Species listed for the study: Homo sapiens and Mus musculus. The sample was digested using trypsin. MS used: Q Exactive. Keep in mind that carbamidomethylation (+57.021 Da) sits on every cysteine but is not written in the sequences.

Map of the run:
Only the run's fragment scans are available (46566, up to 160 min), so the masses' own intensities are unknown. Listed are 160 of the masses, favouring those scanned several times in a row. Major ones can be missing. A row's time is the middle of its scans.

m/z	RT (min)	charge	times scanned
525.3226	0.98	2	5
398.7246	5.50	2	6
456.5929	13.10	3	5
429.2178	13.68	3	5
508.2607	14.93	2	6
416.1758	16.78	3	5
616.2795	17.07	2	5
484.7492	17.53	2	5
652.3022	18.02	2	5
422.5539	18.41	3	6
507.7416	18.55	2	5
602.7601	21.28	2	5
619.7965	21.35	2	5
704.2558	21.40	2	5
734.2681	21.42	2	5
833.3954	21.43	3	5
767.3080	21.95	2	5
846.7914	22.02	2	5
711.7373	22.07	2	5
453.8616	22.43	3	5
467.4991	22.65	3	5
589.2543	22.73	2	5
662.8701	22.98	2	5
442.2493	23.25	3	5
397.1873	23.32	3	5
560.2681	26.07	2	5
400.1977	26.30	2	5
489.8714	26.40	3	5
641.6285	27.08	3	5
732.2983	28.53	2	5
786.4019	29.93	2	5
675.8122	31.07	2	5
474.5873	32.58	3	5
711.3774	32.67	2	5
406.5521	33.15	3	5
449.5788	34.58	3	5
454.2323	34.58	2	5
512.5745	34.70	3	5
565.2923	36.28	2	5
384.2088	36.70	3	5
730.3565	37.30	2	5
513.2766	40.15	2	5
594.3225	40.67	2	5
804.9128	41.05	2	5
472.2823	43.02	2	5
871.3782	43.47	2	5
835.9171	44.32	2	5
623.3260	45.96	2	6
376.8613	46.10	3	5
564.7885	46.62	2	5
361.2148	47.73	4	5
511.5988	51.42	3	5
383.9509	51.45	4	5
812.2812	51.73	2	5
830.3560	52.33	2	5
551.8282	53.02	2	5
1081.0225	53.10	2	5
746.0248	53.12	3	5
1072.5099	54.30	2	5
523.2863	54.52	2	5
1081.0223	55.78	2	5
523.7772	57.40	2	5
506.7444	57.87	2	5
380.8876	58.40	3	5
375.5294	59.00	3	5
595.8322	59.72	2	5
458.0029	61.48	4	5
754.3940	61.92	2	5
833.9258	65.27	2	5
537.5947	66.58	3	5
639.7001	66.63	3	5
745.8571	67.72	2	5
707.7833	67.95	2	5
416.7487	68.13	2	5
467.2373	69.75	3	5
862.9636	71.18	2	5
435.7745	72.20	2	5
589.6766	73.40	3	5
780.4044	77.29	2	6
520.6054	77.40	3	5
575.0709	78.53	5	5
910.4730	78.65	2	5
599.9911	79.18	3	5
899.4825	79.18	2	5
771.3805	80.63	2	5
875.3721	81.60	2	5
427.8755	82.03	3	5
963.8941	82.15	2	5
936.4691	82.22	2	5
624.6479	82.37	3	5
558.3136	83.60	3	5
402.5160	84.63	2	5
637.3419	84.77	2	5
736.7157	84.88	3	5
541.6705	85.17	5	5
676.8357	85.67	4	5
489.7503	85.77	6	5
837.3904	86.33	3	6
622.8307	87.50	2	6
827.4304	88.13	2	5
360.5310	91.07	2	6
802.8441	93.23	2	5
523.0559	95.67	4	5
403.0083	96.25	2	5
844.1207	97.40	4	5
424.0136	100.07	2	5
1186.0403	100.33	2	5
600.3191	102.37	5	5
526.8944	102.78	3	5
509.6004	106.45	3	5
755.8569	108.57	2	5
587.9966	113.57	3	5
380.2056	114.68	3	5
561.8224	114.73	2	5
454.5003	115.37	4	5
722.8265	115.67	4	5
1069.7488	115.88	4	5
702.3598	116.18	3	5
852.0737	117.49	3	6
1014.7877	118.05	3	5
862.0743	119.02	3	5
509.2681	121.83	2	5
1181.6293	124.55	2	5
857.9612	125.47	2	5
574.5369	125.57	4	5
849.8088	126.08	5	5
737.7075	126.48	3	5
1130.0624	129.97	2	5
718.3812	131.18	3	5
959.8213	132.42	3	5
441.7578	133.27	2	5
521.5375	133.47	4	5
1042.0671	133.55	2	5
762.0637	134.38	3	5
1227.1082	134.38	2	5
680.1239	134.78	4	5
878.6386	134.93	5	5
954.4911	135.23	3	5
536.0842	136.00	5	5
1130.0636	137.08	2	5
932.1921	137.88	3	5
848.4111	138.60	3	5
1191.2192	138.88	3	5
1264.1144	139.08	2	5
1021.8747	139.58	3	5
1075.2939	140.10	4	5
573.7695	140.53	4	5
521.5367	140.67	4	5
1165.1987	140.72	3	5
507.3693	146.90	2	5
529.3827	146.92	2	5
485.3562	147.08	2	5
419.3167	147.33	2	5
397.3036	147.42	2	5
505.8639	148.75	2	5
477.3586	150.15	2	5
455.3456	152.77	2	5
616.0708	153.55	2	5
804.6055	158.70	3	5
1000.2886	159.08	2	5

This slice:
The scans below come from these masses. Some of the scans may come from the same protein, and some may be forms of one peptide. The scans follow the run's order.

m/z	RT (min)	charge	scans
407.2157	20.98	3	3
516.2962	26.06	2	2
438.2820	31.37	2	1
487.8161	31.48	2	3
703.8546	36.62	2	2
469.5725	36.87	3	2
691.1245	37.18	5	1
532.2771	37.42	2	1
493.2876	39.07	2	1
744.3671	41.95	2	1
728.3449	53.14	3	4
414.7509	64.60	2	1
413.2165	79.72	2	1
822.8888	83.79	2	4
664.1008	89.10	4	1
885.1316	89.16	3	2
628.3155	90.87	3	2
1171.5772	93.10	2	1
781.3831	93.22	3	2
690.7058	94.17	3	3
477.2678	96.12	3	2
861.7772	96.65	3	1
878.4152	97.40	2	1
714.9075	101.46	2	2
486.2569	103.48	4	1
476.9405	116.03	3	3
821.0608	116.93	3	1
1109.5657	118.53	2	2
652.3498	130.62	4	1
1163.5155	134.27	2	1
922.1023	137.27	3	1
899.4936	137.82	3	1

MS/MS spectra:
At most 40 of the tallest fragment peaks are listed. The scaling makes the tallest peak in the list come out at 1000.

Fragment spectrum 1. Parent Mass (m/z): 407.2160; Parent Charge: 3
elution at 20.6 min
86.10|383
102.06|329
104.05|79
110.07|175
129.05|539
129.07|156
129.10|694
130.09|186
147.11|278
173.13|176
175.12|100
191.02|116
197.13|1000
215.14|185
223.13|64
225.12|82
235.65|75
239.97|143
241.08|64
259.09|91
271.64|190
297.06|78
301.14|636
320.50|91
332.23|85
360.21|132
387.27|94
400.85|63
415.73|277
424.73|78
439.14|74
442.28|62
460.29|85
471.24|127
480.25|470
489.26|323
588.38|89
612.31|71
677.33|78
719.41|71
Interpretation: EIEEMKQGKK (0.99)
Protein: Probable ATP-dependent RNA helicase DDX46 (DDX46, Q7L014, Homo sapiens)
Annotated peaks: 86.10 = immonium L/I; 102.06 = a1; 104.05 = immonium M; 129.10 = y1-H2O; 130.09 = y1-NH3; 147.11 = y1; 215.14 = a2; 225.12 = b2-H2O; 332.23 = y3; 360.21 = y6(2+); 415.73 = y7-H2O(2+); 424.73 = y7(2+); 442.28 = y4-H2O; 460.29 = y4; 480.25 = y8-H2O(2+); 489.26 = y8(2+); 588.38 = y5; 719.41 = y6

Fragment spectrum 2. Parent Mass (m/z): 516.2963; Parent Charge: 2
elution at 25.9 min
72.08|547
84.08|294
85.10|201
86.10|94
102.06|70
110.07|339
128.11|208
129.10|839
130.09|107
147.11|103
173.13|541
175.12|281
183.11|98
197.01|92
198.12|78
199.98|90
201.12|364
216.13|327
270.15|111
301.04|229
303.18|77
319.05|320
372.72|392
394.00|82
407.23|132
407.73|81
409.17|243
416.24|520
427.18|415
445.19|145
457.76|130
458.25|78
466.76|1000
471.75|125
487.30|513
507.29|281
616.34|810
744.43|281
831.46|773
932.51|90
Interpretation: VTSKEALQR (0.99)
Protein: Probable ATP-dependent RNA helicase DDX46 (DDX46, Q7L014, Homo sapiens)
Annotated peaks: 72.08 = immonium V; 84.08 = immonium K-NH3; 86.10 = immonium L/I; 102.06 = immonium E; 173.13 = a2; 175.12 = y1; 183.11 = b2-H2O; 198.12 = SK-H2O internal; 201.12 = b2; 216.13 = SK internal; 270.15 = b3-H2O; 303.18 = y2; 372.72 = y6(2+); 407.23 = y7-H2O(2+); 416.24 = y7(2+); 457.76 = y8-H2O(2+); 458.25 = y8-NH3(2+); 466.76 = y8(2+); 487.30 = y4; 507.29 = p-H2O(2+); 744.43 = y6; 831.46 = y7; 932.51 = y8

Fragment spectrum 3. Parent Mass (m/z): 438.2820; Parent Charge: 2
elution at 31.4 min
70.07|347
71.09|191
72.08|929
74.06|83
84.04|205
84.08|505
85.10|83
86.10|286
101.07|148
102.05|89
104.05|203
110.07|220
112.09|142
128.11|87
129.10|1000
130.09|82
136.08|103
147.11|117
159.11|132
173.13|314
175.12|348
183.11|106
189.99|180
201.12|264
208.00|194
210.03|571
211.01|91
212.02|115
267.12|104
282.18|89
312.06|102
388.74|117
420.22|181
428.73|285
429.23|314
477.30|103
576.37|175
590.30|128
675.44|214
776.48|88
Interpretation: VTVVTTKK (0.99)
Protein: Probable ATP-dependent RNA helicase DDX46 (DDX46, Q7L014, Homo sapiens)
Annotated peaks: 72.08 = immonium V; 74.06 = immonium T; 84.08 = immonium K-NH3; 129.10 = y1-H2O; 130.09 = y1-NH3; 147.11 = y1; 173.13 = a2; 183.11 = b2-H2O; 201.12 = b2; 282.18 = b3-H2O; 388.74 = y7(2+); 477.30 = y4; 576.37 = y5; 675.44 = y6; 776.48 = y7

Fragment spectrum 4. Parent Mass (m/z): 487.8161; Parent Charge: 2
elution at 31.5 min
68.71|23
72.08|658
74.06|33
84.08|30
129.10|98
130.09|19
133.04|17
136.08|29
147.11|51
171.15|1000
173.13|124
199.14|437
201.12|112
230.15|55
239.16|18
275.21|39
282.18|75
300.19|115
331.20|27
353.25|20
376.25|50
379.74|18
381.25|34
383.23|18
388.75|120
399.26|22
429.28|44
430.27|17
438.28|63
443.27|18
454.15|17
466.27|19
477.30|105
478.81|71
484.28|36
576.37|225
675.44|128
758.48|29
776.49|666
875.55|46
Relative to scan 3, the neutral mass is about 99.07 Da heavier. Shared peaks include that scan's y1, y4, y5, y6, y7 and y7(2+). Shifted by that mass: scan 3's b2 to 300.19 (b3 here).
Interpretation: VVTVVTTKK (0.99)
Protein: Probable ATP-dependent RNA helicase DDX46 (DDX46, Q7L014, Homo sapiens)
Annotated peaks: 72.08 = immonium V; 74.06 = immonium T; 84.08 = immonium K-NH3; 129.10 = y1-H2O; 130.09 = y1-NH3; 147.11 = y1; 171.15 = a2; 173.13 = VT-CO internal; 199.14 = b2; 201.12 = VT internal; 230.15 = y4-H2O(2+); 275.21 = y2; 282.18 = b3-H2O; 300.19 = b3; 331.20 = TTK internal; 376.25 = y3; 379.74 = y7-H2O(2+); 381.25 = b4-H2O; 388.75 = y7(2+); 399.26 = b4; 429.28 = y8-H2O(2+); 430.27 = VTTK internal; 438.28 = y8(2+); 477.30 = y4; 478.81 = p-H2O(2+); 576.37 = y5; 675.44 = y6; 758.48 = y7-H2O; 776.49 = y7; 875.55 = y8

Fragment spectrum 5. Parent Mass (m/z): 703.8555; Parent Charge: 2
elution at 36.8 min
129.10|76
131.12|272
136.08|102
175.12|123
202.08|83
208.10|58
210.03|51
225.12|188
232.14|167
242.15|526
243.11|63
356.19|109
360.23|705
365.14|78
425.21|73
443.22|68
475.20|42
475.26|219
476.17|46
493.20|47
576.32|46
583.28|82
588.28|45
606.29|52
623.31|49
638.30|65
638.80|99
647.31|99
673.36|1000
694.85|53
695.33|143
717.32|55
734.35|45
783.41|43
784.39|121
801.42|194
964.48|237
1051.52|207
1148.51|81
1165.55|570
Interpretation: LQNSYQPTN[+0.9840]KGR (0.99)
Protein: Probable ATP-dependent RNA helicase DDX46 (DDX46, Q7L014, Homo sapiens)
Annotated peaks: 136.08 = immonium Y; 175.12 = y1; 202.08 = NS internal; 225.12 = b2-NH3; 232.14 = y2; 242.15 = b2; 243.11 = QN internal; 356.19 = b3; 360.23 = y3; 365.14 = NSY internal; 425.21 = b4-H2O; 443.22 = b4; 475.26 = y4; 493.20 = QNSY internal; 576.32 = y5; 583.28 = y10(2+); 588.28 = b10(2+); 606.29 = b5; 638.30 = y11-H2O(2+); 638.80 = y11-NH3(2+); 647.31 = y11(2+); 673.36 = y6; 694.85 = p-H2O(2+); 695.33 = p-NH3(2+); 717.32 = b6-NH3; 734.35 = b6; 783.41 = y7-H2O; 784.39 = y7-NH3; 801.42 = y7; 964.48 = y8; 1051.52 = y9; 1148.51 = y10-NH3; 1165.55 = y10

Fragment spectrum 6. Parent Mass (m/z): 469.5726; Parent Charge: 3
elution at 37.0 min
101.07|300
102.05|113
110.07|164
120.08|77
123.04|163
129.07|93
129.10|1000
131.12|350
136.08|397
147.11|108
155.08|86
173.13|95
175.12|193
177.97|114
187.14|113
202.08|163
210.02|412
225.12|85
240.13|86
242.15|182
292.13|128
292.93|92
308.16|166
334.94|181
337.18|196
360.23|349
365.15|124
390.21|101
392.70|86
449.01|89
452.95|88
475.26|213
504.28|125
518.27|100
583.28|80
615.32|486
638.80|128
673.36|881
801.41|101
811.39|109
The same neutral mass as scan 5, at another charge and at about the same time. Recurring here: that scan's b2, y1, y3, y4, y6, y7 and y10(2+).
Interpretation: LQNSYQPTN[+0.9840]KGR (0.99)
Protein: Probable ATP-dependent RNA helicase DDX46 (DDX46, Q7L014, Homo sapiens)
Annotated peaks: 101.07 = immonium Q; 136.08 = immonium Y; 175.12 = y1; 225.12 = b2-NH3; 242.15 = b2; 337.18 = y6(2+); 360.23 = y3; 365.15 = NSY internal; 392.70 = y7-NH3(2+); 475.26 = y4; 583.28 = y10(2+); 638.80 = y11-NH3(2+); 673.36 = y6; 801.41 = y7

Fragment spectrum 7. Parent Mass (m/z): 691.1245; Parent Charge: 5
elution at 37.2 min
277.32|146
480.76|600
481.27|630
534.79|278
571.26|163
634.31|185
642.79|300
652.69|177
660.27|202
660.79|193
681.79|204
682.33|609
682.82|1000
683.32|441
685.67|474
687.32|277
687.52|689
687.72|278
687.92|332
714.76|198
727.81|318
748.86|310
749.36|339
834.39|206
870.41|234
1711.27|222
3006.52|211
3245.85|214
Interpretation: no peptide assigned

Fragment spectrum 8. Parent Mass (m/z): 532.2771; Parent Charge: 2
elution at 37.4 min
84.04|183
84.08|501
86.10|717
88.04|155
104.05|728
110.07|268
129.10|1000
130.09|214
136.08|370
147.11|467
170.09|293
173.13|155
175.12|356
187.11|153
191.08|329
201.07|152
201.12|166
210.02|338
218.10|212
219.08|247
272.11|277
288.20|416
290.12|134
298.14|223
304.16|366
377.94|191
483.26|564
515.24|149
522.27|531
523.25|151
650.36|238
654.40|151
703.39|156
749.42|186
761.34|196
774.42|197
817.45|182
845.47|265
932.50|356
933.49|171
Interpretation: MSAAEAVKEK (0.99)
Protein: Desmoplakin (DSP, P15924, Homo sapiens)
Annotated peaks: 84.04 = immonium E-H2O; 84.08 = immonium K-NH3; 104.05 = immonium M; 129.10 = y1-H2O; 130.09 = y1-NH3; 147.11 = y1; 191.08 = a2; 201.07 = b2-H2O; 219.08 = b2; 272.11 = b3-H2O; 290.12 = b3; 703.39 = y6; 774.42 = y7; 845.47 = y8; 932.50 = y9

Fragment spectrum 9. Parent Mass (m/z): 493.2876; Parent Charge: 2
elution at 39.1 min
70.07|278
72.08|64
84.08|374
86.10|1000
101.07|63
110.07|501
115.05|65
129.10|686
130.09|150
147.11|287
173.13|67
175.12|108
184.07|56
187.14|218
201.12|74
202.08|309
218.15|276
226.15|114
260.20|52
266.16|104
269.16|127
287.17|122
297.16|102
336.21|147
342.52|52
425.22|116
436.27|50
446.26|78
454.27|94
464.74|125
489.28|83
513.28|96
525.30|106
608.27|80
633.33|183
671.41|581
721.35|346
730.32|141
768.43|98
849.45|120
Interpretation: GGSLPKVEAK (0.99)
Protein: Nucleophosmin (NPM1, P06748, Homo sapiens)
Annotated peaks: 70.07 = immonium P; 72.08 = immonium V; 84.08 = immonium K-NH3; 86.10 = immonium L/I; 115.05 = b2; 129.10 = y1-H2O; 130.09 = y1-NH3; 147.11 = y1; 184.07 = b3-H2O; 201.12 = y2-NH3; 202.08 = b3; 218.15 = y2; 226.15 = PK internal; 297.16 = b4-H2O; 336.21 = y6(2+); 436.27 = y8(2+); 446.26 = y4; 454.27 = PKVE internal; 525.30 = PKVEA internal; 671.41 = y6; 768.43 = b8

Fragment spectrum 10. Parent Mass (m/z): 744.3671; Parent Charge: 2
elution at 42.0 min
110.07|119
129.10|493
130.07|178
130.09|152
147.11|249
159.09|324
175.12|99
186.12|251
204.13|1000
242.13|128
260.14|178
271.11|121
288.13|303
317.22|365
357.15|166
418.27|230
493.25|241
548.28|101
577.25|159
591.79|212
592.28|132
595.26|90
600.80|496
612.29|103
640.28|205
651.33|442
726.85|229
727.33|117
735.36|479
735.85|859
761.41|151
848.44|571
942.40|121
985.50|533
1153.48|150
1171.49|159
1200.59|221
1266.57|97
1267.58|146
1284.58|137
Interpretation: WTSQHSNTQTLGK (0.99)
Protein: La-related protein 1 (LARP1, Q6PKG0, Homo sapiens)
Annotated peaks: 110.07 = immonium H; 129.10 = y1-H2O; 130.09 = y1-NH3; 147.11 = y1; 159.09 = immonium W; 186.12 = y2-H2O; 204.13 = y2; 260.14 = a2; 288.13 = b2; 317.22 = y3; 357.15 = b3-H2O; 418.27 = y4; 493.25 = y9(2+); 548.28 = y10-H2O(2+); 577.25 = b10-H2O(2+); 591.79 = y11-H2O(2+); 592.28 = y11-NH3(2+); 600.80 = y11(2+); 612.29 = a5; 640.28 = b5; 651.33 = y12(2+); 735.36 = p-H2O(2+); 735.85 = p-NH3(2+); 761.41 = y7; 848.44 = y8; 942.40 = b8; 985.50 = y9; 1153.48 = b10-H2O; 1171.49 = b10; 1200.59 = y11; 1266.57 = b11-H2O; 1267.58 = b11-NH3; 1284.58 = b11

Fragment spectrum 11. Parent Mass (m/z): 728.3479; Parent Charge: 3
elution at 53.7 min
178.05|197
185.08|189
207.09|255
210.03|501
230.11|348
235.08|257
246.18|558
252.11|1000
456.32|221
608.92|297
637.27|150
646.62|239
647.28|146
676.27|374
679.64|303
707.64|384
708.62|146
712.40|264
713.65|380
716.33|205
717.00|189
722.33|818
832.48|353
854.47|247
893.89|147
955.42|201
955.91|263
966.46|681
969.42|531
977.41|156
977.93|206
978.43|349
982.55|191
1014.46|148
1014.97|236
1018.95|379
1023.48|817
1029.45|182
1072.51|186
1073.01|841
Interpretation: unassigned

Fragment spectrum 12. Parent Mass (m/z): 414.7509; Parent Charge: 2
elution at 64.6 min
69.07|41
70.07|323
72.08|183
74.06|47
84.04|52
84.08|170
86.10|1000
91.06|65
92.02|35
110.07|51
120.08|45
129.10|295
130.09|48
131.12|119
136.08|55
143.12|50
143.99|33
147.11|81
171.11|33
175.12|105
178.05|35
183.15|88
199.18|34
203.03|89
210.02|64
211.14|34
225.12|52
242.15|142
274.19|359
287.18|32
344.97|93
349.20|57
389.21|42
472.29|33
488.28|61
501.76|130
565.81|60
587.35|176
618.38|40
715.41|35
Interpretation: IQVVDVR (0.99)
Protein: Desmoglein-4 (DSG4, Q86SJ6, Homo sapiens)
Annotated peaks: 72.08 = immonium V; 84.04 = immonium Q-NH3; 86.10 = immonium L/I; 175.12 = y1; 225.12 = b2-NH3; 242.15 = b2; 274.19 = y2; 349.20 = y6-H2O(2+); 389.21 = y3; 488.28 = y4; 587.35 = y5; 715.41 = y6

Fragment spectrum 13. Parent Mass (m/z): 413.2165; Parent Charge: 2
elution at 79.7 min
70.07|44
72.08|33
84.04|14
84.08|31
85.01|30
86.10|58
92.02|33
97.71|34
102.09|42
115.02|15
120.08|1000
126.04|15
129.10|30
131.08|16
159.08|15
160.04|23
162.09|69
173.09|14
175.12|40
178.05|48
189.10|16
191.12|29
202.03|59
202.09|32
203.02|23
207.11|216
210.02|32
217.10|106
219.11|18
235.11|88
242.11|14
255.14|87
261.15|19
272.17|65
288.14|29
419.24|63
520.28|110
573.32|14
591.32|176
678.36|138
Interpretation: FSATFPR (0.99)
Protein: Probable ATP-dependent RNA helicase DDX46 (DDX46, Q7L014, Homo sapiens)
Annotated peaks: 70.07 = immonium P; 120.08 = immonium F; 131.08 = SA-CO internal; 159.08 = SA internal; 173.09 = AT internal; 175.12 = y1; 207.11 = a2; 217.10 = b2-H2O; 235.11 = b2; 255.14 = y2-NH3; 272.17 = y2; 288.14 = b3-H2O; 419.24 = y3; 520.28 = y4; 573.32 = y5-H2O; 591.32 = y5; 678.36 = y6

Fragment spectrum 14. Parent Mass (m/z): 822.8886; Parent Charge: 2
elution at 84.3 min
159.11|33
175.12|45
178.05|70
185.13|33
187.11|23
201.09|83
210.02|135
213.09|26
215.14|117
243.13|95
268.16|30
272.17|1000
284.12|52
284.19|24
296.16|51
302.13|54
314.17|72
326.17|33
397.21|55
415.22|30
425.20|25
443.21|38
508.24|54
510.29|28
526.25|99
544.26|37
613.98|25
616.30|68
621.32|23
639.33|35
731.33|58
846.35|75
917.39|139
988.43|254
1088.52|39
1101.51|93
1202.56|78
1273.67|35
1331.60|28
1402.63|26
Interpretation: N[+0.9840]PAIQNDFSYYRR (0.40); alternatively something else (0.60)
Protein: CYFIP-related Rac1 interactor A (CYRIA, Q9H0Q0, Homo sapiens) (or a close relative), if the peptide is right
Annotated peaks: 175.12 = y1; 213.09 = b2; 284.12 = b3; 397.21 = b4; 508.24 = b5-NH3; 639.33 = y4-H2O; 988.43 = b9

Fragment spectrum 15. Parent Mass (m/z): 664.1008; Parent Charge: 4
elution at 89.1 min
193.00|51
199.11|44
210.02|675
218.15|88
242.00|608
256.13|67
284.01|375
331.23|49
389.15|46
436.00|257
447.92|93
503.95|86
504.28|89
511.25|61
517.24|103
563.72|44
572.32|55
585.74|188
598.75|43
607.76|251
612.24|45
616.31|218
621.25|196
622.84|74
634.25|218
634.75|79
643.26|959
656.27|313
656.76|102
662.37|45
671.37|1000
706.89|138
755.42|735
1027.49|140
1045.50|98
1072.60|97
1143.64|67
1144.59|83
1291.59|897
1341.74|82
Interpretation: VKDMAAPGTSSVPAPTAGNAEKLEIAK (0.90)
Protein: Probable ATP-dependent RNA helicase DDX46 (DDX46, Q7L014, Homo sapiens)
Annotated peaks: 218.15 = y2; 256.13 = PGT internal; 331.23 = y3; 389.15 = DMAA internal; 447.92 = y13(3+); 503.95 = y15(3+); 504.28 = y15(3+) 13C; 572.32 = y11(2+); 616.31 = b6; 622.84 = y12(2+); 662.37 = y13-H2O(2+); 671.37 = y13(2+); 706.89 = y14(2+); 755.42 = y15(2+); 1027.49 = b11-H2O; 1045.50 = b11; 1072.60 = y10; 1143.64 = y11; 1341.74 = y13

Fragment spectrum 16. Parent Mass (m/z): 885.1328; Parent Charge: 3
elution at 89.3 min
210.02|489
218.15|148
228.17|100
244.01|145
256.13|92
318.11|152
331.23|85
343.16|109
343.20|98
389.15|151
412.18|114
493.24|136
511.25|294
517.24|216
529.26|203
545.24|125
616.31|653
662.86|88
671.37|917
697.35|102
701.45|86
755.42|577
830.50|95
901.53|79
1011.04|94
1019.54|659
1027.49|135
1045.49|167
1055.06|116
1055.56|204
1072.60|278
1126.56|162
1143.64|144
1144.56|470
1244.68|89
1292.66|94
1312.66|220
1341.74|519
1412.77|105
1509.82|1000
Same neutral mass as scan 15, at another charge and at about the same time. Recurring here: that scan's b11, y2, y3, y10, y11, y13, y13(2+) and y15(2+).
Interpretation: VKDMAAPGTSSVPAPTAGNAEKLEIAK (0.99)
Protein: Probable ATP-dependent RNA helicase DDX46 (DDX46, Q7L014, Homo sapiens)
Annotated peaks: 218.15 = y2; 228.17 = b2; 256.13 = PGT internal; 318.11 = DMA internal; 331.23 = y3; 343.16 = PGTS internal; 343.20 = b3; 389.15 = DMAA internal; 529.26 = PGTSSV internal; 616.31 = b6; 662.86 = y13-NH3(2+); 671.37 = y13(2+); 701.45 = y6; 755.42 = y15(2+); 830.50 = y7; 901.53 = y8; 1019.54 = y21(2+); 1027.49 = b11-H2O; 1045.49 = b11; 1055.06 = y22(2+); 1055.56 = y10-NH3; 1072.60 = y10; 1126.56 = b12-H2O; 1143.64 = y11; 1144.56 = b12; 1244.68 = y12; 1312.66 = b14; 1341.74 = y13; 1412.77 = y14; 1509.82 = y15

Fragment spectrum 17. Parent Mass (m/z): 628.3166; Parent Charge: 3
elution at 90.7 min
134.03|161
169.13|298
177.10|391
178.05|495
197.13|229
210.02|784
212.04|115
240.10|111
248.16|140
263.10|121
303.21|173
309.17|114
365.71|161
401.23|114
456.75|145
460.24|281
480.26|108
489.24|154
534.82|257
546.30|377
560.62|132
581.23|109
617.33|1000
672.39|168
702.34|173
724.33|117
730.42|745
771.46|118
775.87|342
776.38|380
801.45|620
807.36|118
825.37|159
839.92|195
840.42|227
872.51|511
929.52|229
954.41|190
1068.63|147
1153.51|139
Interpretation: GFKFDETEQALANERK (0.99)
Protein: Probable ATP-dependent RNA helicase DDX46 (DDX46, Q7L014, Homo sapiens)
Annotated peaks: 177.10 = a2; 263.10 = FD internal; 303.21 = y2; 309.17 = y5(2+); 365.71 = y6(2+); 401.23 = y7(2+); 456.75 = y8-NH3(2+); 480.26 = b4; 546.30 = y4; 617.33 = y5; 702.34 = y12(2+); 724.33 = b6; 730.42 = y6; 775.87 = y13(2+); 776.38 = y13(2+) 13C; 801.45 = y7; 807.36 = b7-H2O; 825.37 = b7; 839.92 = y14(2+); 840.42 = y14(2+) 13C; 929.52 = y8; 954.41 = b8; 1153.51 = b10

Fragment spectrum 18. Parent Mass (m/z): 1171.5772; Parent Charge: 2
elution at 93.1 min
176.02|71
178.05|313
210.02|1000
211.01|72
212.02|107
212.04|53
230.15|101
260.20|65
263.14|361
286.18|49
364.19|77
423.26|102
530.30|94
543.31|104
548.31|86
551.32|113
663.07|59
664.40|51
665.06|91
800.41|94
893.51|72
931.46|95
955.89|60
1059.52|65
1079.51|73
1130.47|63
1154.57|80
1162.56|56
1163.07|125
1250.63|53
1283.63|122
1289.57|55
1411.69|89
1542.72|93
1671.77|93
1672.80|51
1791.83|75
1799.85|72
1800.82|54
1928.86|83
Interpretation: LATKEQEMQECTTQIQYLK (0.99)
Protein: Pre-mRNA-splicing regulator WTAP (WTAP, Q15007, Homo sapiens)
Annotated peaks: 260.20 = y2; 286.18 = b3; 423.26 = y3; 543.31 = b5; 551.32 = y4; 664.40 = y5; 800.41 = b7; 893.51 = y7; 931.46 = b8; 1059.52 = b9; 1079.51 = y17(2+); 1154.57 = y9; 1162.56 = p-H2O(2+); 1163.07 = p-NH3(2+); 1283.63 = y10; 1411.69 = y11; 1542.72 = y12; 1671.77 = y13; 1791.83 = b15; 1799.85 = y14; 1928.86 = y15

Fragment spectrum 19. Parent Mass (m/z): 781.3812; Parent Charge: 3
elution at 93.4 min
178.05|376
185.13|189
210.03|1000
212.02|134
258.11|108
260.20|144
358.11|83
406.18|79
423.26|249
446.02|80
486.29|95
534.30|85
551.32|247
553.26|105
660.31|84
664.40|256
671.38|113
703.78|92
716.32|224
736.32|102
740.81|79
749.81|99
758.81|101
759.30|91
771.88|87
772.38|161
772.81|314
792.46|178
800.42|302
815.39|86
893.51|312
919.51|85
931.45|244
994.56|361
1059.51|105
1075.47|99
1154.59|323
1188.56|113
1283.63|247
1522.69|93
The same neutral mass as scan 18, at another charge and at about the same time. Recurring here: that scan's b9, y2, y3, y4, y5, y7, y9 and y10.
Interpretation: LATKEQEMQECTTQIQYLK (0.99)
Protein: Pre-mRNA-splicing regulator WTAP (WTAP, Q15007, Homo sapiens)
Annotated peaks: 185.13 = b2; 258.11 = EQ internal; 260.20 = y2; 423.26 = y3; 534.30 = y4-NH3; 551.32 = y4; 664.40 = y5; 716.32 = b12-H2O(2+); 792.46 = y6; 800.42 = b7; 893.51 = y7; 931.45 = b8; 994.56 = y8; 1059.51 = b9; 1154.59 = y9; 1188.56 = b10; 1283.63 = y10

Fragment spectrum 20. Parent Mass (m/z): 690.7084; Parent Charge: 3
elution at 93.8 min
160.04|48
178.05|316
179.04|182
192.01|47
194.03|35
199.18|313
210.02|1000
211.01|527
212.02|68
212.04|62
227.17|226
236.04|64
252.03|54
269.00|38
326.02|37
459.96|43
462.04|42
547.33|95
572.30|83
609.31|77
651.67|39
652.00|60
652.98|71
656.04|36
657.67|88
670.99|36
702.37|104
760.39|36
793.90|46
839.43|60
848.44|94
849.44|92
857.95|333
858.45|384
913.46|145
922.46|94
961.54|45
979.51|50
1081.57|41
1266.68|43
Interpretation: LLEPVDHGKIEYEPFRK (0.90)
Protein: Probable ATP-dependent RNA helicase DDX46 (DDX46, Q7L014, Homo sapiens)
Annotated peaks: 199.18 = a2; 227.17 = b2; 547.33 = y4; 572.30 = y14(3+); 702.37 = y11(2+); 839.43 = y6; 849.44 = y14-NH3(2+); 857.95 = y14(2+); 858.45 = y14(2+) 13C; 913.46 = y15-H2O(2+); 922.46 = y15(2+); 1081.57 = y8; 1266.68 = y10

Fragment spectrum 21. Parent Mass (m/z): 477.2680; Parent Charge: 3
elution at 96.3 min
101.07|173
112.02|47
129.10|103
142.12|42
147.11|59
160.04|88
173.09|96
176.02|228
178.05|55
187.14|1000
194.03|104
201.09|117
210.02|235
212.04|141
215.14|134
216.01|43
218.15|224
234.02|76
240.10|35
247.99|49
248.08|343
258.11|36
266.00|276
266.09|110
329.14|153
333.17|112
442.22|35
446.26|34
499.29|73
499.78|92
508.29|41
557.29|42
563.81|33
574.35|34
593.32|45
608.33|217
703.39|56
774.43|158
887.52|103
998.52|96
Interpretation: TIAEQLAEKIN[+0.9840]AK (0.99)
Protein: Probable ATP-dependent RNA helicase DDX46 (DDX46, Q7L014, Homo sapiens)
Annotated peaks: 101.07 = immonium Q; 129.10 = y1-H2O; 147.11 = y1; 173.09 = AE-CO internal; 187.14 = a2; 201.09 = AE internal; 215.14 = b2; 218.15 = y2; 240.10 = EQ-H2O internal; 258.11 = EQ internal; 329.14 = AEQ internal; 333.17 = y3; 446.26 = y4; 499.29 = y9-H2O(2+); 499.78 = y9-NH3(2+); 508.29 = y9(2+); 563.81 = y10-H2O(2+); 574.35 = y5; 608.33 = y11(2+); 703.39 = y6; 774.43 = y7; 887.52 = y8

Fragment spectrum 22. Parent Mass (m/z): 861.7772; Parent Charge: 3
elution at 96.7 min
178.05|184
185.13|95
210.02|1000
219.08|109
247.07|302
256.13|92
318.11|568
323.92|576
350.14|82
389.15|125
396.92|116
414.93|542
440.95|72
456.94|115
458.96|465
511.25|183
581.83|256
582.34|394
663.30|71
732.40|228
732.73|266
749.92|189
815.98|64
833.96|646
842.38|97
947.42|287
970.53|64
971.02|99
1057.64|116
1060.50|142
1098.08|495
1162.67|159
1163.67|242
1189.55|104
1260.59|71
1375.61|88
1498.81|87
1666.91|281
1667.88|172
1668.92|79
Interpretation: DMAAPGTSSVPAPTAGN[+0.9840]AEKLEIAKR (0.80); alternatively something else (0.20)
Protein: Probable ATP-dependent RNA helicase DDX46 (DDX46, Q7L014, Homo sapiens), if the peptide is right
Annotated peaks: 219.08 = a2; 247.07 = b2; 256.13 = PGT internal; 318.11 = b3; 389.15 = b4; 749.92 = y14(2+); 833.96 = y16(2+); 970.53 = y19(2+); 971.02 = y19(2+) 13C; 1057.64 = y9; 1098.08 = y22(2+); 1498.81 = y14; 1666.91 = y16

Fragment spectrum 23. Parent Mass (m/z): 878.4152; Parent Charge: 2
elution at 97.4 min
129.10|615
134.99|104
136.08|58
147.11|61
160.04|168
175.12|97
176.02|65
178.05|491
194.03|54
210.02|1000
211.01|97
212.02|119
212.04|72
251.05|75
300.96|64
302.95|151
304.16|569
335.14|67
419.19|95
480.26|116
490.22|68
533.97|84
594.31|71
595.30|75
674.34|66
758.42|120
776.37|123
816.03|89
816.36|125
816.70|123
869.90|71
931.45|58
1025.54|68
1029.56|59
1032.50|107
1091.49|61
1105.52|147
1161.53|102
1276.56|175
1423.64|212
Compared with scan 17, the neutral mass is about 127.11 Da lighter. The peaks in common include scan 17's b4. Moved by the same mass, divided by the ion's charge: that scan's y4 to 419.19 (y3 here), y5 to 490.22 (y4 here), y7 to 674.34 (y6 here), y14(2+) to 776.37 (y13(2+) here).
Interpretation: GFKFDETEQALAN[+0.9840]ER (0.99)
Protein: Probable ATP-dependent RNA helicase DDX46 (DDX46, Q7L014, Homo sapiens)
Annotated peaks: 175.12 = y1; 304.16 = y2; 419.19 = y3; 480.26 = b4; 490.22 = y4; 595.30 = b5; 674.34 = y6; 776.37 = y13(2+); 869.90 = p-NH3(2+); 931.45 = y8; 1032.50 = y9; 1161.53 = y10; 1276.56 = y11; 1423.64 = y12

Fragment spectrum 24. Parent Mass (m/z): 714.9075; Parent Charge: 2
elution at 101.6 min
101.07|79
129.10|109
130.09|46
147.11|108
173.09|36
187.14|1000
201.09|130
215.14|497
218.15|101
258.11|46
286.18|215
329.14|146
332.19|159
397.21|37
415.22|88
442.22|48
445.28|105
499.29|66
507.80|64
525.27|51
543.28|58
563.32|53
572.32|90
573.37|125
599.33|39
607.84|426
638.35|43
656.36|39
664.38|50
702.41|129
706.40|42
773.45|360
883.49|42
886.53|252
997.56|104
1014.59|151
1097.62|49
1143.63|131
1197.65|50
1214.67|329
Against scan 21, this peptide measures about 0.98 Da lighter. The peaks in common include that scan's b2, y1 and y2. Shifted by that mass: scan 21's y3 to 332.19, y4 to 445.28, y5 to 573.37, y6 to 702.41, y7 to 773.45.
Interpretation: TIAEQLAEKINAK (0.99)
Protein: Probable ATP-dependent RNA helicase DDX46 (DDX46, Q7L014, Homo sapiens)
Annotated peaks: 101.07 = immonium Q; 129.10 = y1-H2O; 130.09 = y1-NH3; 147.11 = y1; 173.09 = AE-CO internal; 187.14 = a2; 201.09 = AE internal; 215.14 = b2; 218.15 = y2; 258.11 = EQ internal; 286.18 = b3; 329.14 = AEQ internal; 332.19 = y3; 397.21 = b4-H2O; 415.22 = b4; 445.28 = y4; 499.29 = y9-NH3(2+); 507.80 = y9(2+); 525.27 = b5-H2O; 543.28 = b5; 563.32 = y10-H2O(2+); 572.32 = y10(2+); 573.37 = y5; 599.33 = y11-NH3(2+); 607.84 = y11(2+); 638.35 = b6-H2O; 656.36 = b6; 664.38 = y12(2+); 702.41 = y6; 706.40 = p-NH3(2+); 773.45 = y7; 886.53 = y8; 997.56 = y9-NH3; 1014.59 = y9; 1097.62 = b10; 1143.63 = y10; 1197.65 = y11-NH3; 1214.67 = y11

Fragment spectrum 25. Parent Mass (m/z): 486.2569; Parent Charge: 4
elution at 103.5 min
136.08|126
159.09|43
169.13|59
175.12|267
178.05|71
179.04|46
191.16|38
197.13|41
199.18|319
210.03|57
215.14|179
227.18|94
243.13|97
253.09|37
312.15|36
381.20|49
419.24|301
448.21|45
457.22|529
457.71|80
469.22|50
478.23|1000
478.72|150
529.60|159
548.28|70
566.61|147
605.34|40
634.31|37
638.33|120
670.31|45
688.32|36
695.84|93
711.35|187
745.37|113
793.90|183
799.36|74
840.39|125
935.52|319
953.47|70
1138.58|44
Compared with scan 20, this peptide measures about 128.10 Da lighter. The peaks in common include that scan's b2. Moved by the same mass, divided by the ion's charge: scan 20's y4 to 419.24 (y3 here), y6 to 711.35 (y5 here), y8 to 953.47 (y7 here), y10 to 1138.58 (y9 here), y11(2+) to 638.33 (y10(2+) here).
Interpretation: LLEPVDHGKIEYEPFR (0.99)
Protein: Probable ATP-dependent RNA helicase DDX46 (DDX46, Q7L014, Homo sapiens)
Annotated peaks: 136.08 = immonium Y; 169.13 = PV-CO internal; 175.12 = y1; 197.13 = PV internal; 199.18 = a2; 215.14 = LE-CO internal; 227.18 = b2; 243.13 = LE internal; 253.09 = DH internal; 312.15 = PVD internal; 419.24 = y3; 529.60 = y13(3+); 548.28 = y4; 638.33 = y10(2+); 695.84 = y11(2+); 711.35 = y5; 745.37 = y12(2+); 793.90 = y13(2+); 840.39 = y6; 953.47 = y7; 1138.58 = y9

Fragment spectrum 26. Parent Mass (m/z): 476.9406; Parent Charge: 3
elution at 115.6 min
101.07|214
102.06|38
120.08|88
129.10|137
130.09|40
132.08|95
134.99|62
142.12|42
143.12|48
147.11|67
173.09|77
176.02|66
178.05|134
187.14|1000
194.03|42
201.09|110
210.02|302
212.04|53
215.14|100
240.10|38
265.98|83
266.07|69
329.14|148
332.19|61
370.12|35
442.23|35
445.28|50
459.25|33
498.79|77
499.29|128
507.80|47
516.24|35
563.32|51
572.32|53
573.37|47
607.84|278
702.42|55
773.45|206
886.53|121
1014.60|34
Same neutral mass as scan 24, in a different charge state, but 14 min later. Recurring here: scan 24's y5, y6, y7, y8, y9, y9(2+), y10(2+) and y11(2+).
Interpretation: TIAEQLAEKINAK (0.99)
Protein: Probable ATP-dependent RNA helicase DDX46 (DDX46, Q7L014, Homo sapiens)
Annotated peaks: 101.07 = immonium Q; 102.06 = immonium E; 129.10 = y1-H2O; 130.09 = y1-NH3; 147.11 = y1; 173.09 = AE-CO internal; 187.14 = a2; 201.09 = AE internal; 215.14 = b2; 329.14 = AEQ internal; 332.19 = y3; 442.23 = IAEQ internal; 445.28 = y4; 498.79 = y9-H2O(2+); 499.29 = y9-NH3(2+); 507.80 = y9(2+); 563.32 = y10-H2O(2+); 572.32 = y10(2+); 573.37 = y5; 607.84 = y11(2+); 702.42 = y6; 773.45 = y7; 886.53 = y8; 1014.60 = y9

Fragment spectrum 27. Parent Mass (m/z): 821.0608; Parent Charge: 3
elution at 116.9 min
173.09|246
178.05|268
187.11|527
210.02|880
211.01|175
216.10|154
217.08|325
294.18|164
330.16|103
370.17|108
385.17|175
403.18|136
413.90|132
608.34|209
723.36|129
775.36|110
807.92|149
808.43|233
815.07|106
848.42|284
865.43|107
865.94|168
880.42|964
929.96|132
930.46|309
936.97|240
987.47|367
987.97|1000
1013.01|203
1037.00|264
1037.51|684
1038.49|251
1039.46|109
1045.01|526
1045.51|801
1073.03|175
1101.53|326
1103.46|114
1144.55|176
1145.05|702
Interpretation: TASGAVDEDALTLEELEEQ[+0.9840]QRR (0.40); alternatively TASGAVDEDALTLEELEEQQ[+0.9840]RR (0.40); alternatively something else (0.20)
Same sequence; the site is what is uncertain.
Protein: Zinc finger CCHC domain-containing protein 8 (ZCCHC8, Q6NZY4, Homo sapiens), if the peptide is right
Annotated peaks for the leading candidate: 173.09 = b2; 370.17 = b5-H2O; 808.43 = y13(2+); 815.07 = p-H2O(3+); 865.94 = y14(2+); 930.46 = y15(2+); 987.97 = y16(2+); 1037.51 = y17(2+); 1073.03 = y18(2+); 1101.53 = y19(2+); 1145.05 = y20(2+)

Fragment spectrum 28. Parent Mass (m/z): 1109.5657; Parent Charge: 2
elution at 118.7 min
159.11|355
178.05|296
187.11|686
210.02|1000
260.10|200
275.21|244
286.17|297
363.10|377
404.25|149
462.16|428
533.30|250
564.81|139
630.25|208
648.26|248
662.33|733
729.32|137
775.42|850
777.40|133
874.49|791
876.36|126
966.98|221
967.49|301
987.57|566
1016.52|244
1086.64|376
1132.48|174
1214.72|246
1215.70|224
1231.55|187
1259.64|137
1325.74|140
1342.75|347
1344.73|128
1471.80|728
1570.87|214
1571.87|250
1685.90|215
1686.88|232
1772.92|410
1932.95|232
Interpretation: SVVCSDVEQQVIVIEEEKK (0.99)
Protein: Probable ATP-dependent RNA helicase DDX46 (DDX46, Q7L014, Homo sapiens)
Annotated peaks: 159.11 = a2; 187.11 = b2; 260.10 = VC internal; 275.21 = y2; 286.17 = b3; 363.10 = CSD internal; 404.25 = y3; 462.16 = VCSD internal; 533.30 = y4; 630.25 = b6-H2O; 648.26 = b6; 662.33 = y5; 729.32 = b7-H2O; 775.42 = y6; 874.49 = y7; 876.36 = b8; 966.98 = y16(2+); 967.49 = y16(2+) 13C; 987.57 = y8; 1016.52 = y17(2+); 1086.64 = y9; 1132.48 = b10; 1231.55 = b11; 1325.74 = y11-NH3; 1342.75 = y11; 1471.80 = y12; 1570.87 = y13; 1571.87 = y13 13C; 1685.90 = y14; 1772.92 = y15; 1932.95 = y16

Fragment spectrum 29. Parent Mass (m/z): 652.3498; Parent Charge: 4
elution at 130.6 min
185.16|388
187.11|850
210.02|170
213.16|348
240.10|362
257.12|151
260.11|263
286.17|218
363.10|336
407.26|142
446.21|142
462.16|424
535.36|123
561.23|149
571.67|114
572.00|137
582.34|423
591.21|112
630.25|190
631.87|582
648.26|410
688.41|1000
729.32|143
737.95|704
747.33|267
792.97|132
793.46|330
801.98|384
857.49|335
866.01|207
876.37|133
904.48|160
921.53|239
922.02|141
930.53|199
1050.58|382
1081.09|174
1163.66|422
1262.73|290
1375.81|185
Against scan 28, the neutral mass is about 388.25 Da heavier. Shared peaks include scan 28's b2, b3, b6 and b8. Shifted by that mass: that scan's y4 to 921.53 (y7 here), y5 to 1050.58 (y8 here), y6 to 1163.66 (y9 here), y7 to 1262.73 (y10 here), y8 to 1375.81 (y11 here).
Interpretation: SVVCSDVEQQVIVIEEEKKFLK (0.99)
Protein: Probable ATP-dependent RNA helicase DDX46 (DDX46, Q7L014, Homo sapiens)
Annotated peaks: 185.16 = VI-CO internal; 187.11 = b2; 213.16 = VI internal; 257.12 = QQ internal; 260.11 = VC internal; 286.17 = b3; 363.10 = CSD internal; 407.26 = y3; 446.21 = b4; 462.16 = VCSD internal; 535.36 = y4; 582.34 = y9(2+); 630.25 = b6-H2O; 631.87 = y10(2+); 648.26 = b6; 688.41 = y11(2+); 729.32 = b7-H2O; 737.95 = y12(2+); 747.33 = b7; 792.97 = y13-H2O(2+); 793.46 = y13-NH3(2+); 801.98 = y13(2+); 857.49 = y14-NH3(2+); 866.01 = y14(2+); 876.37 = b8; 921.53 = y7; 922.02 = y15-NH3(2+); 930.53 = y15(2+); 1050.58 = y8; 1081.09 = y18(2+); 1163.66 = y9; 1262.73 = y10; 1375.81 = y11

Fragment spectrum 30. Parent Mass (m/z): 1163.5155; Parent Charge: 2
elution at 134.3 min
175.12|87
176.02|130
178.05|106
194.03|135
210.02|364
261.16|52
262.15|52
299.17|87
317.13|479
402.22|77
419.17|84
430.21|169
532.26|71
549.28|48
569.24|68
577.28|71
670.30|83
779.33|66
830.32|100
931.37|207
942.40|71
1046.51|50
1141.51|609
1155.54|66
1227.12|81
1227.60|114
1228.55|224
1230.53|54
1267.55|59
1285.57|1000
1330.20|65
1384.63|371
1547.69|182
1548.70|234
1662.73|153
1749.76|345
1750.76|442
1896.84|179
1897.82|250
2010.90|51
Interpretation: MGQLFSDYVGSPITCTCFSR (0.99)
Protein: WD repeat domain-containing protein 83 (WDR83, Q9BRX9, Homo sapiens)
Annotated peaks: 175.12 = y1; 261.16 = LF internal; 262.15 = y2; 299.17 = GQL internal; 317.13 = b3; 402.22 = a4; 430.21 = b4; 569.24 = y4; 577.28 = b5; 670.30 = y5; 779.33 = b7; 830.32 = y6; 931.37 = y7; 942.40 = b8; 1141.51 = y9; 1228.55 = y10; 1267.55 = y11-H2O; 1285.57 = y11; 1384.63 = y12; 1547.69 = y13; 1548.70 = y13 13C; 1662.73 = y14; 1749.76 = y15; 1750.76 = y15 13C; 1896.84 = y16

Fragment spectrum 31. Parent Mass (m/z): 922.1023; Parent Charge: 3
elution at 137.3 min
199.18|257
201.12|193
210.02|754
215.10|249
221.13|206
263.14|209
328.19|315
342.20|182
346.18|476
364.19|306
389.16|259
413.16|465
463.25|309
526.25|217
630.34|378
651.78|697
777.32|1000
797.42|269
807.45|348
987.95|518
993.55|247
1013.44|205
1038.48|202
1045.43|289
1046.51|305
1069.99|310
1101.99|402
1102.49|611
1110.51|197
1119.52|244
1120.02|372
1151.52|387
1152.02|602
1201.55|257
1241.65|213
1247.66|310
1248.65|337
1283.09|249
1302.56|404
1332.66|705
Interpretation: VTYVVLDEADRMFDM[+15.9949]GFEPQVMR (0.90)
Protein: Probable ATP-dependent RNA helicase DDX46 (DDX46, Q7L014, Homo sapiens)
Annotated peaks: 201.12 = b2; 328.19 = VLD internal; 346.18 = b3-H2O; 364.19 = b3; 463.25 = b4; 630.34 = y5; 1046.51 = y9-CH4SO; 1069.99 = y18-CH4SO(2+); 1101.99 = y18(2+); 1102.49 = y18(2+) 13C; 1110.51 = y9; 1119.52 = y19-CH4SO(2+); 1120.02 = y19-CH4SO(2+) 13C; 1151.52 = y19(2+); 1152.02 = y19(2+) 13C

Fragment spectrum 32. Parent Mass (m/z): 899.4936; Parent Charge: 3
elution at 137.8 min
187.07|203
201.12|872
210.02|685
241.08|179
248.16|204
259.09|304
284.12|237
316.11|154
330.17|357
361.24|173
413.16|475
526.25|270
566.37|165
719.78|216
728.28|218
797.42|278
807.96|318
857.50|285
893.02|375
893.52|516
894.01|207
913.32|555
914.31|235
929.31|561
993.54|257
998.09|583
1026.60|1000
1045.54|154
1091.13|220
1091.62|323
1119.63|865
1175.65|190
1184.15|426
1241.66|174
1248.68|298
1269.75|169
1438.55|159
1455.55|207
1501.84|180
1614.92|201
Interpretation: SLEEGEGPIAVIMTPTRELALQITK (0.99)
Protein: Probable ATP-dependent RNA helicase DDX46 (DDX46, Q7L014, Homo sapiens)
Annotated peaks: 187.07 = EG internal; 201.12 = b2; 241.08 = EE-H2O internal; 248.16 = y2; 259.09 = EE internal; 284.12 = EGP internal; 316.11 = EEG internal; 330.17 = b3; 361.24 = y3; 807.96 = y14(2+); 857.50 = y15(2+); 893.02 = y16(2+); 893.52 = y16(2+) 13C; 998.09 = y18(2+); 1026.60 = y19(2+); 1119.63 = y21(2+); 1175.65 = y22-NH3(2+); 1184.15 = y22(2+); 1248.68 = y23(2+); 1269.75 = y11; 1501.84 = y13; 1614.92 = y14

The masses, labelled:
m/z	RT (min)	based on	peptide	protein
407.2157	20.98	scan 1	EIEEMKQGKK	DDX46
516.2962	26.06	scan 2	VTSKEALQR	DDX46
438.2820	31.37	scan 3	VTVVTTKK	DDX46
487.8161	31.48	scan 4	VVTVVTTKK	DDX46
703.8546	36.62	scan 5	LQNSYQPTN[+0.9840]KGR	DDX46
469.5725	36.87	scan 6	LQNSYQPTN[+0.9840]KGR	DDX46
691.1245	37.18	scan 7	unknown	-
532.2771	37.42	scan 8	MSAAEAVKEK	DSP
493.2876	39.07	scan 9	GGSLPKVEAK	NPM1
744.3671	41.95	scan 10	WTSQHSNTQTLGK	LARP1
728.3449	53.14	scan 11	unknown	-
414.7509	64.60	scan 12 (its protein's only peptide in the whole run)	IQVVDVR	DSG4 (rests on one peptide)
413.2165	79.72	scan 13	FSATFPR	DDX46
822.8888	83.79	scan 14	N[+0.9840]PAIQNDFSYYRR (only a guess)	CYRIA (or a close relative), if the peptide is right
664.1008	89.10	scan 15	VKDMAAPGTSSVPAPTAGNAEKLEIAK	DDX46
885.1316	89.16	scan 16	VKDMAAPGTSSVPAPTAGNAEKLEIAK	DDX46
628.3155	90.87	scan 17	GFKFDETEQALANERK	DDX46
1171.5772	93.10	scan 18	LATKEQEMQECTTQIQYLK	WTAP
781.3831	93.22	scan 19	LATKEQEMQECTTQIQYLK	WTAP
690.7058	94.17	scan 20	LLEPVDHGKIEYEPFRK	DDX46
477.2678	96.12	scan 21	TIAEQLAEKIN[+0.9840]AK	DDX46
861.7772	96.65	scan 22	DMAAPGTSSVPAPTAGN[+0.9840]AEKLEIAKR (uncertain)	DDX46, if the peptide is right
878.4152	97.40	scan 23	GFKFDETEQALAN[+0.9840]ER	DDX46
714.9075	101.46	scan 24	TIAEQLAEKINAK	DDX46
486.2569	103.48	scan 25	LLEPVDHGKIEYEPFR	DDX46
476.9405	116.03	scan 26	TIAEQLAEKINAK	DDX46
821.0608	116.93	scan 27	TASGAVDEDALTLEELEEQ[+0.9840]QRR (only a guess)	ZCCHC8, if the peptide is right
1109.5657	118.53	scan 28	SVVCSDVEQQVIVIEEEKK	DDX46
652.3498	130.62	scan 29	SVVCSDVEQQVIVIEEEKKFLK	DDX46
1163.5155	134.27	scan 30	MGQLFSDYVGSPITCTCFSR	WDR83
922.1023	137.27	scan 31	VTYVVLDEADRMFDM[+15.9949]GFEPQVMR	DDX46
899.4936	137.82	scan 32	SLEEGEGPIAVIMTPTRELALQITK	DDX46

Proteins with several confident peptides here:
- Scans 1, 2, 3, 4, 5, 6, 13, 15, 16, 17, 20, 21, 23, 24, 25, 26, 28, 29, 31 and 32: 16 peptides of Probable ATP-dependent RNA helicase DDX46 (DDX46, Q7L014, Homo sapiens). These scans cover residues 188-197, 264-272, 317-333, 439-463, 523-545, 559-565, 587-608, 777-792, 827-853, 895-907, 949-957 and 1016-1027 of its 1031 residues. Scan 22 may belong here too.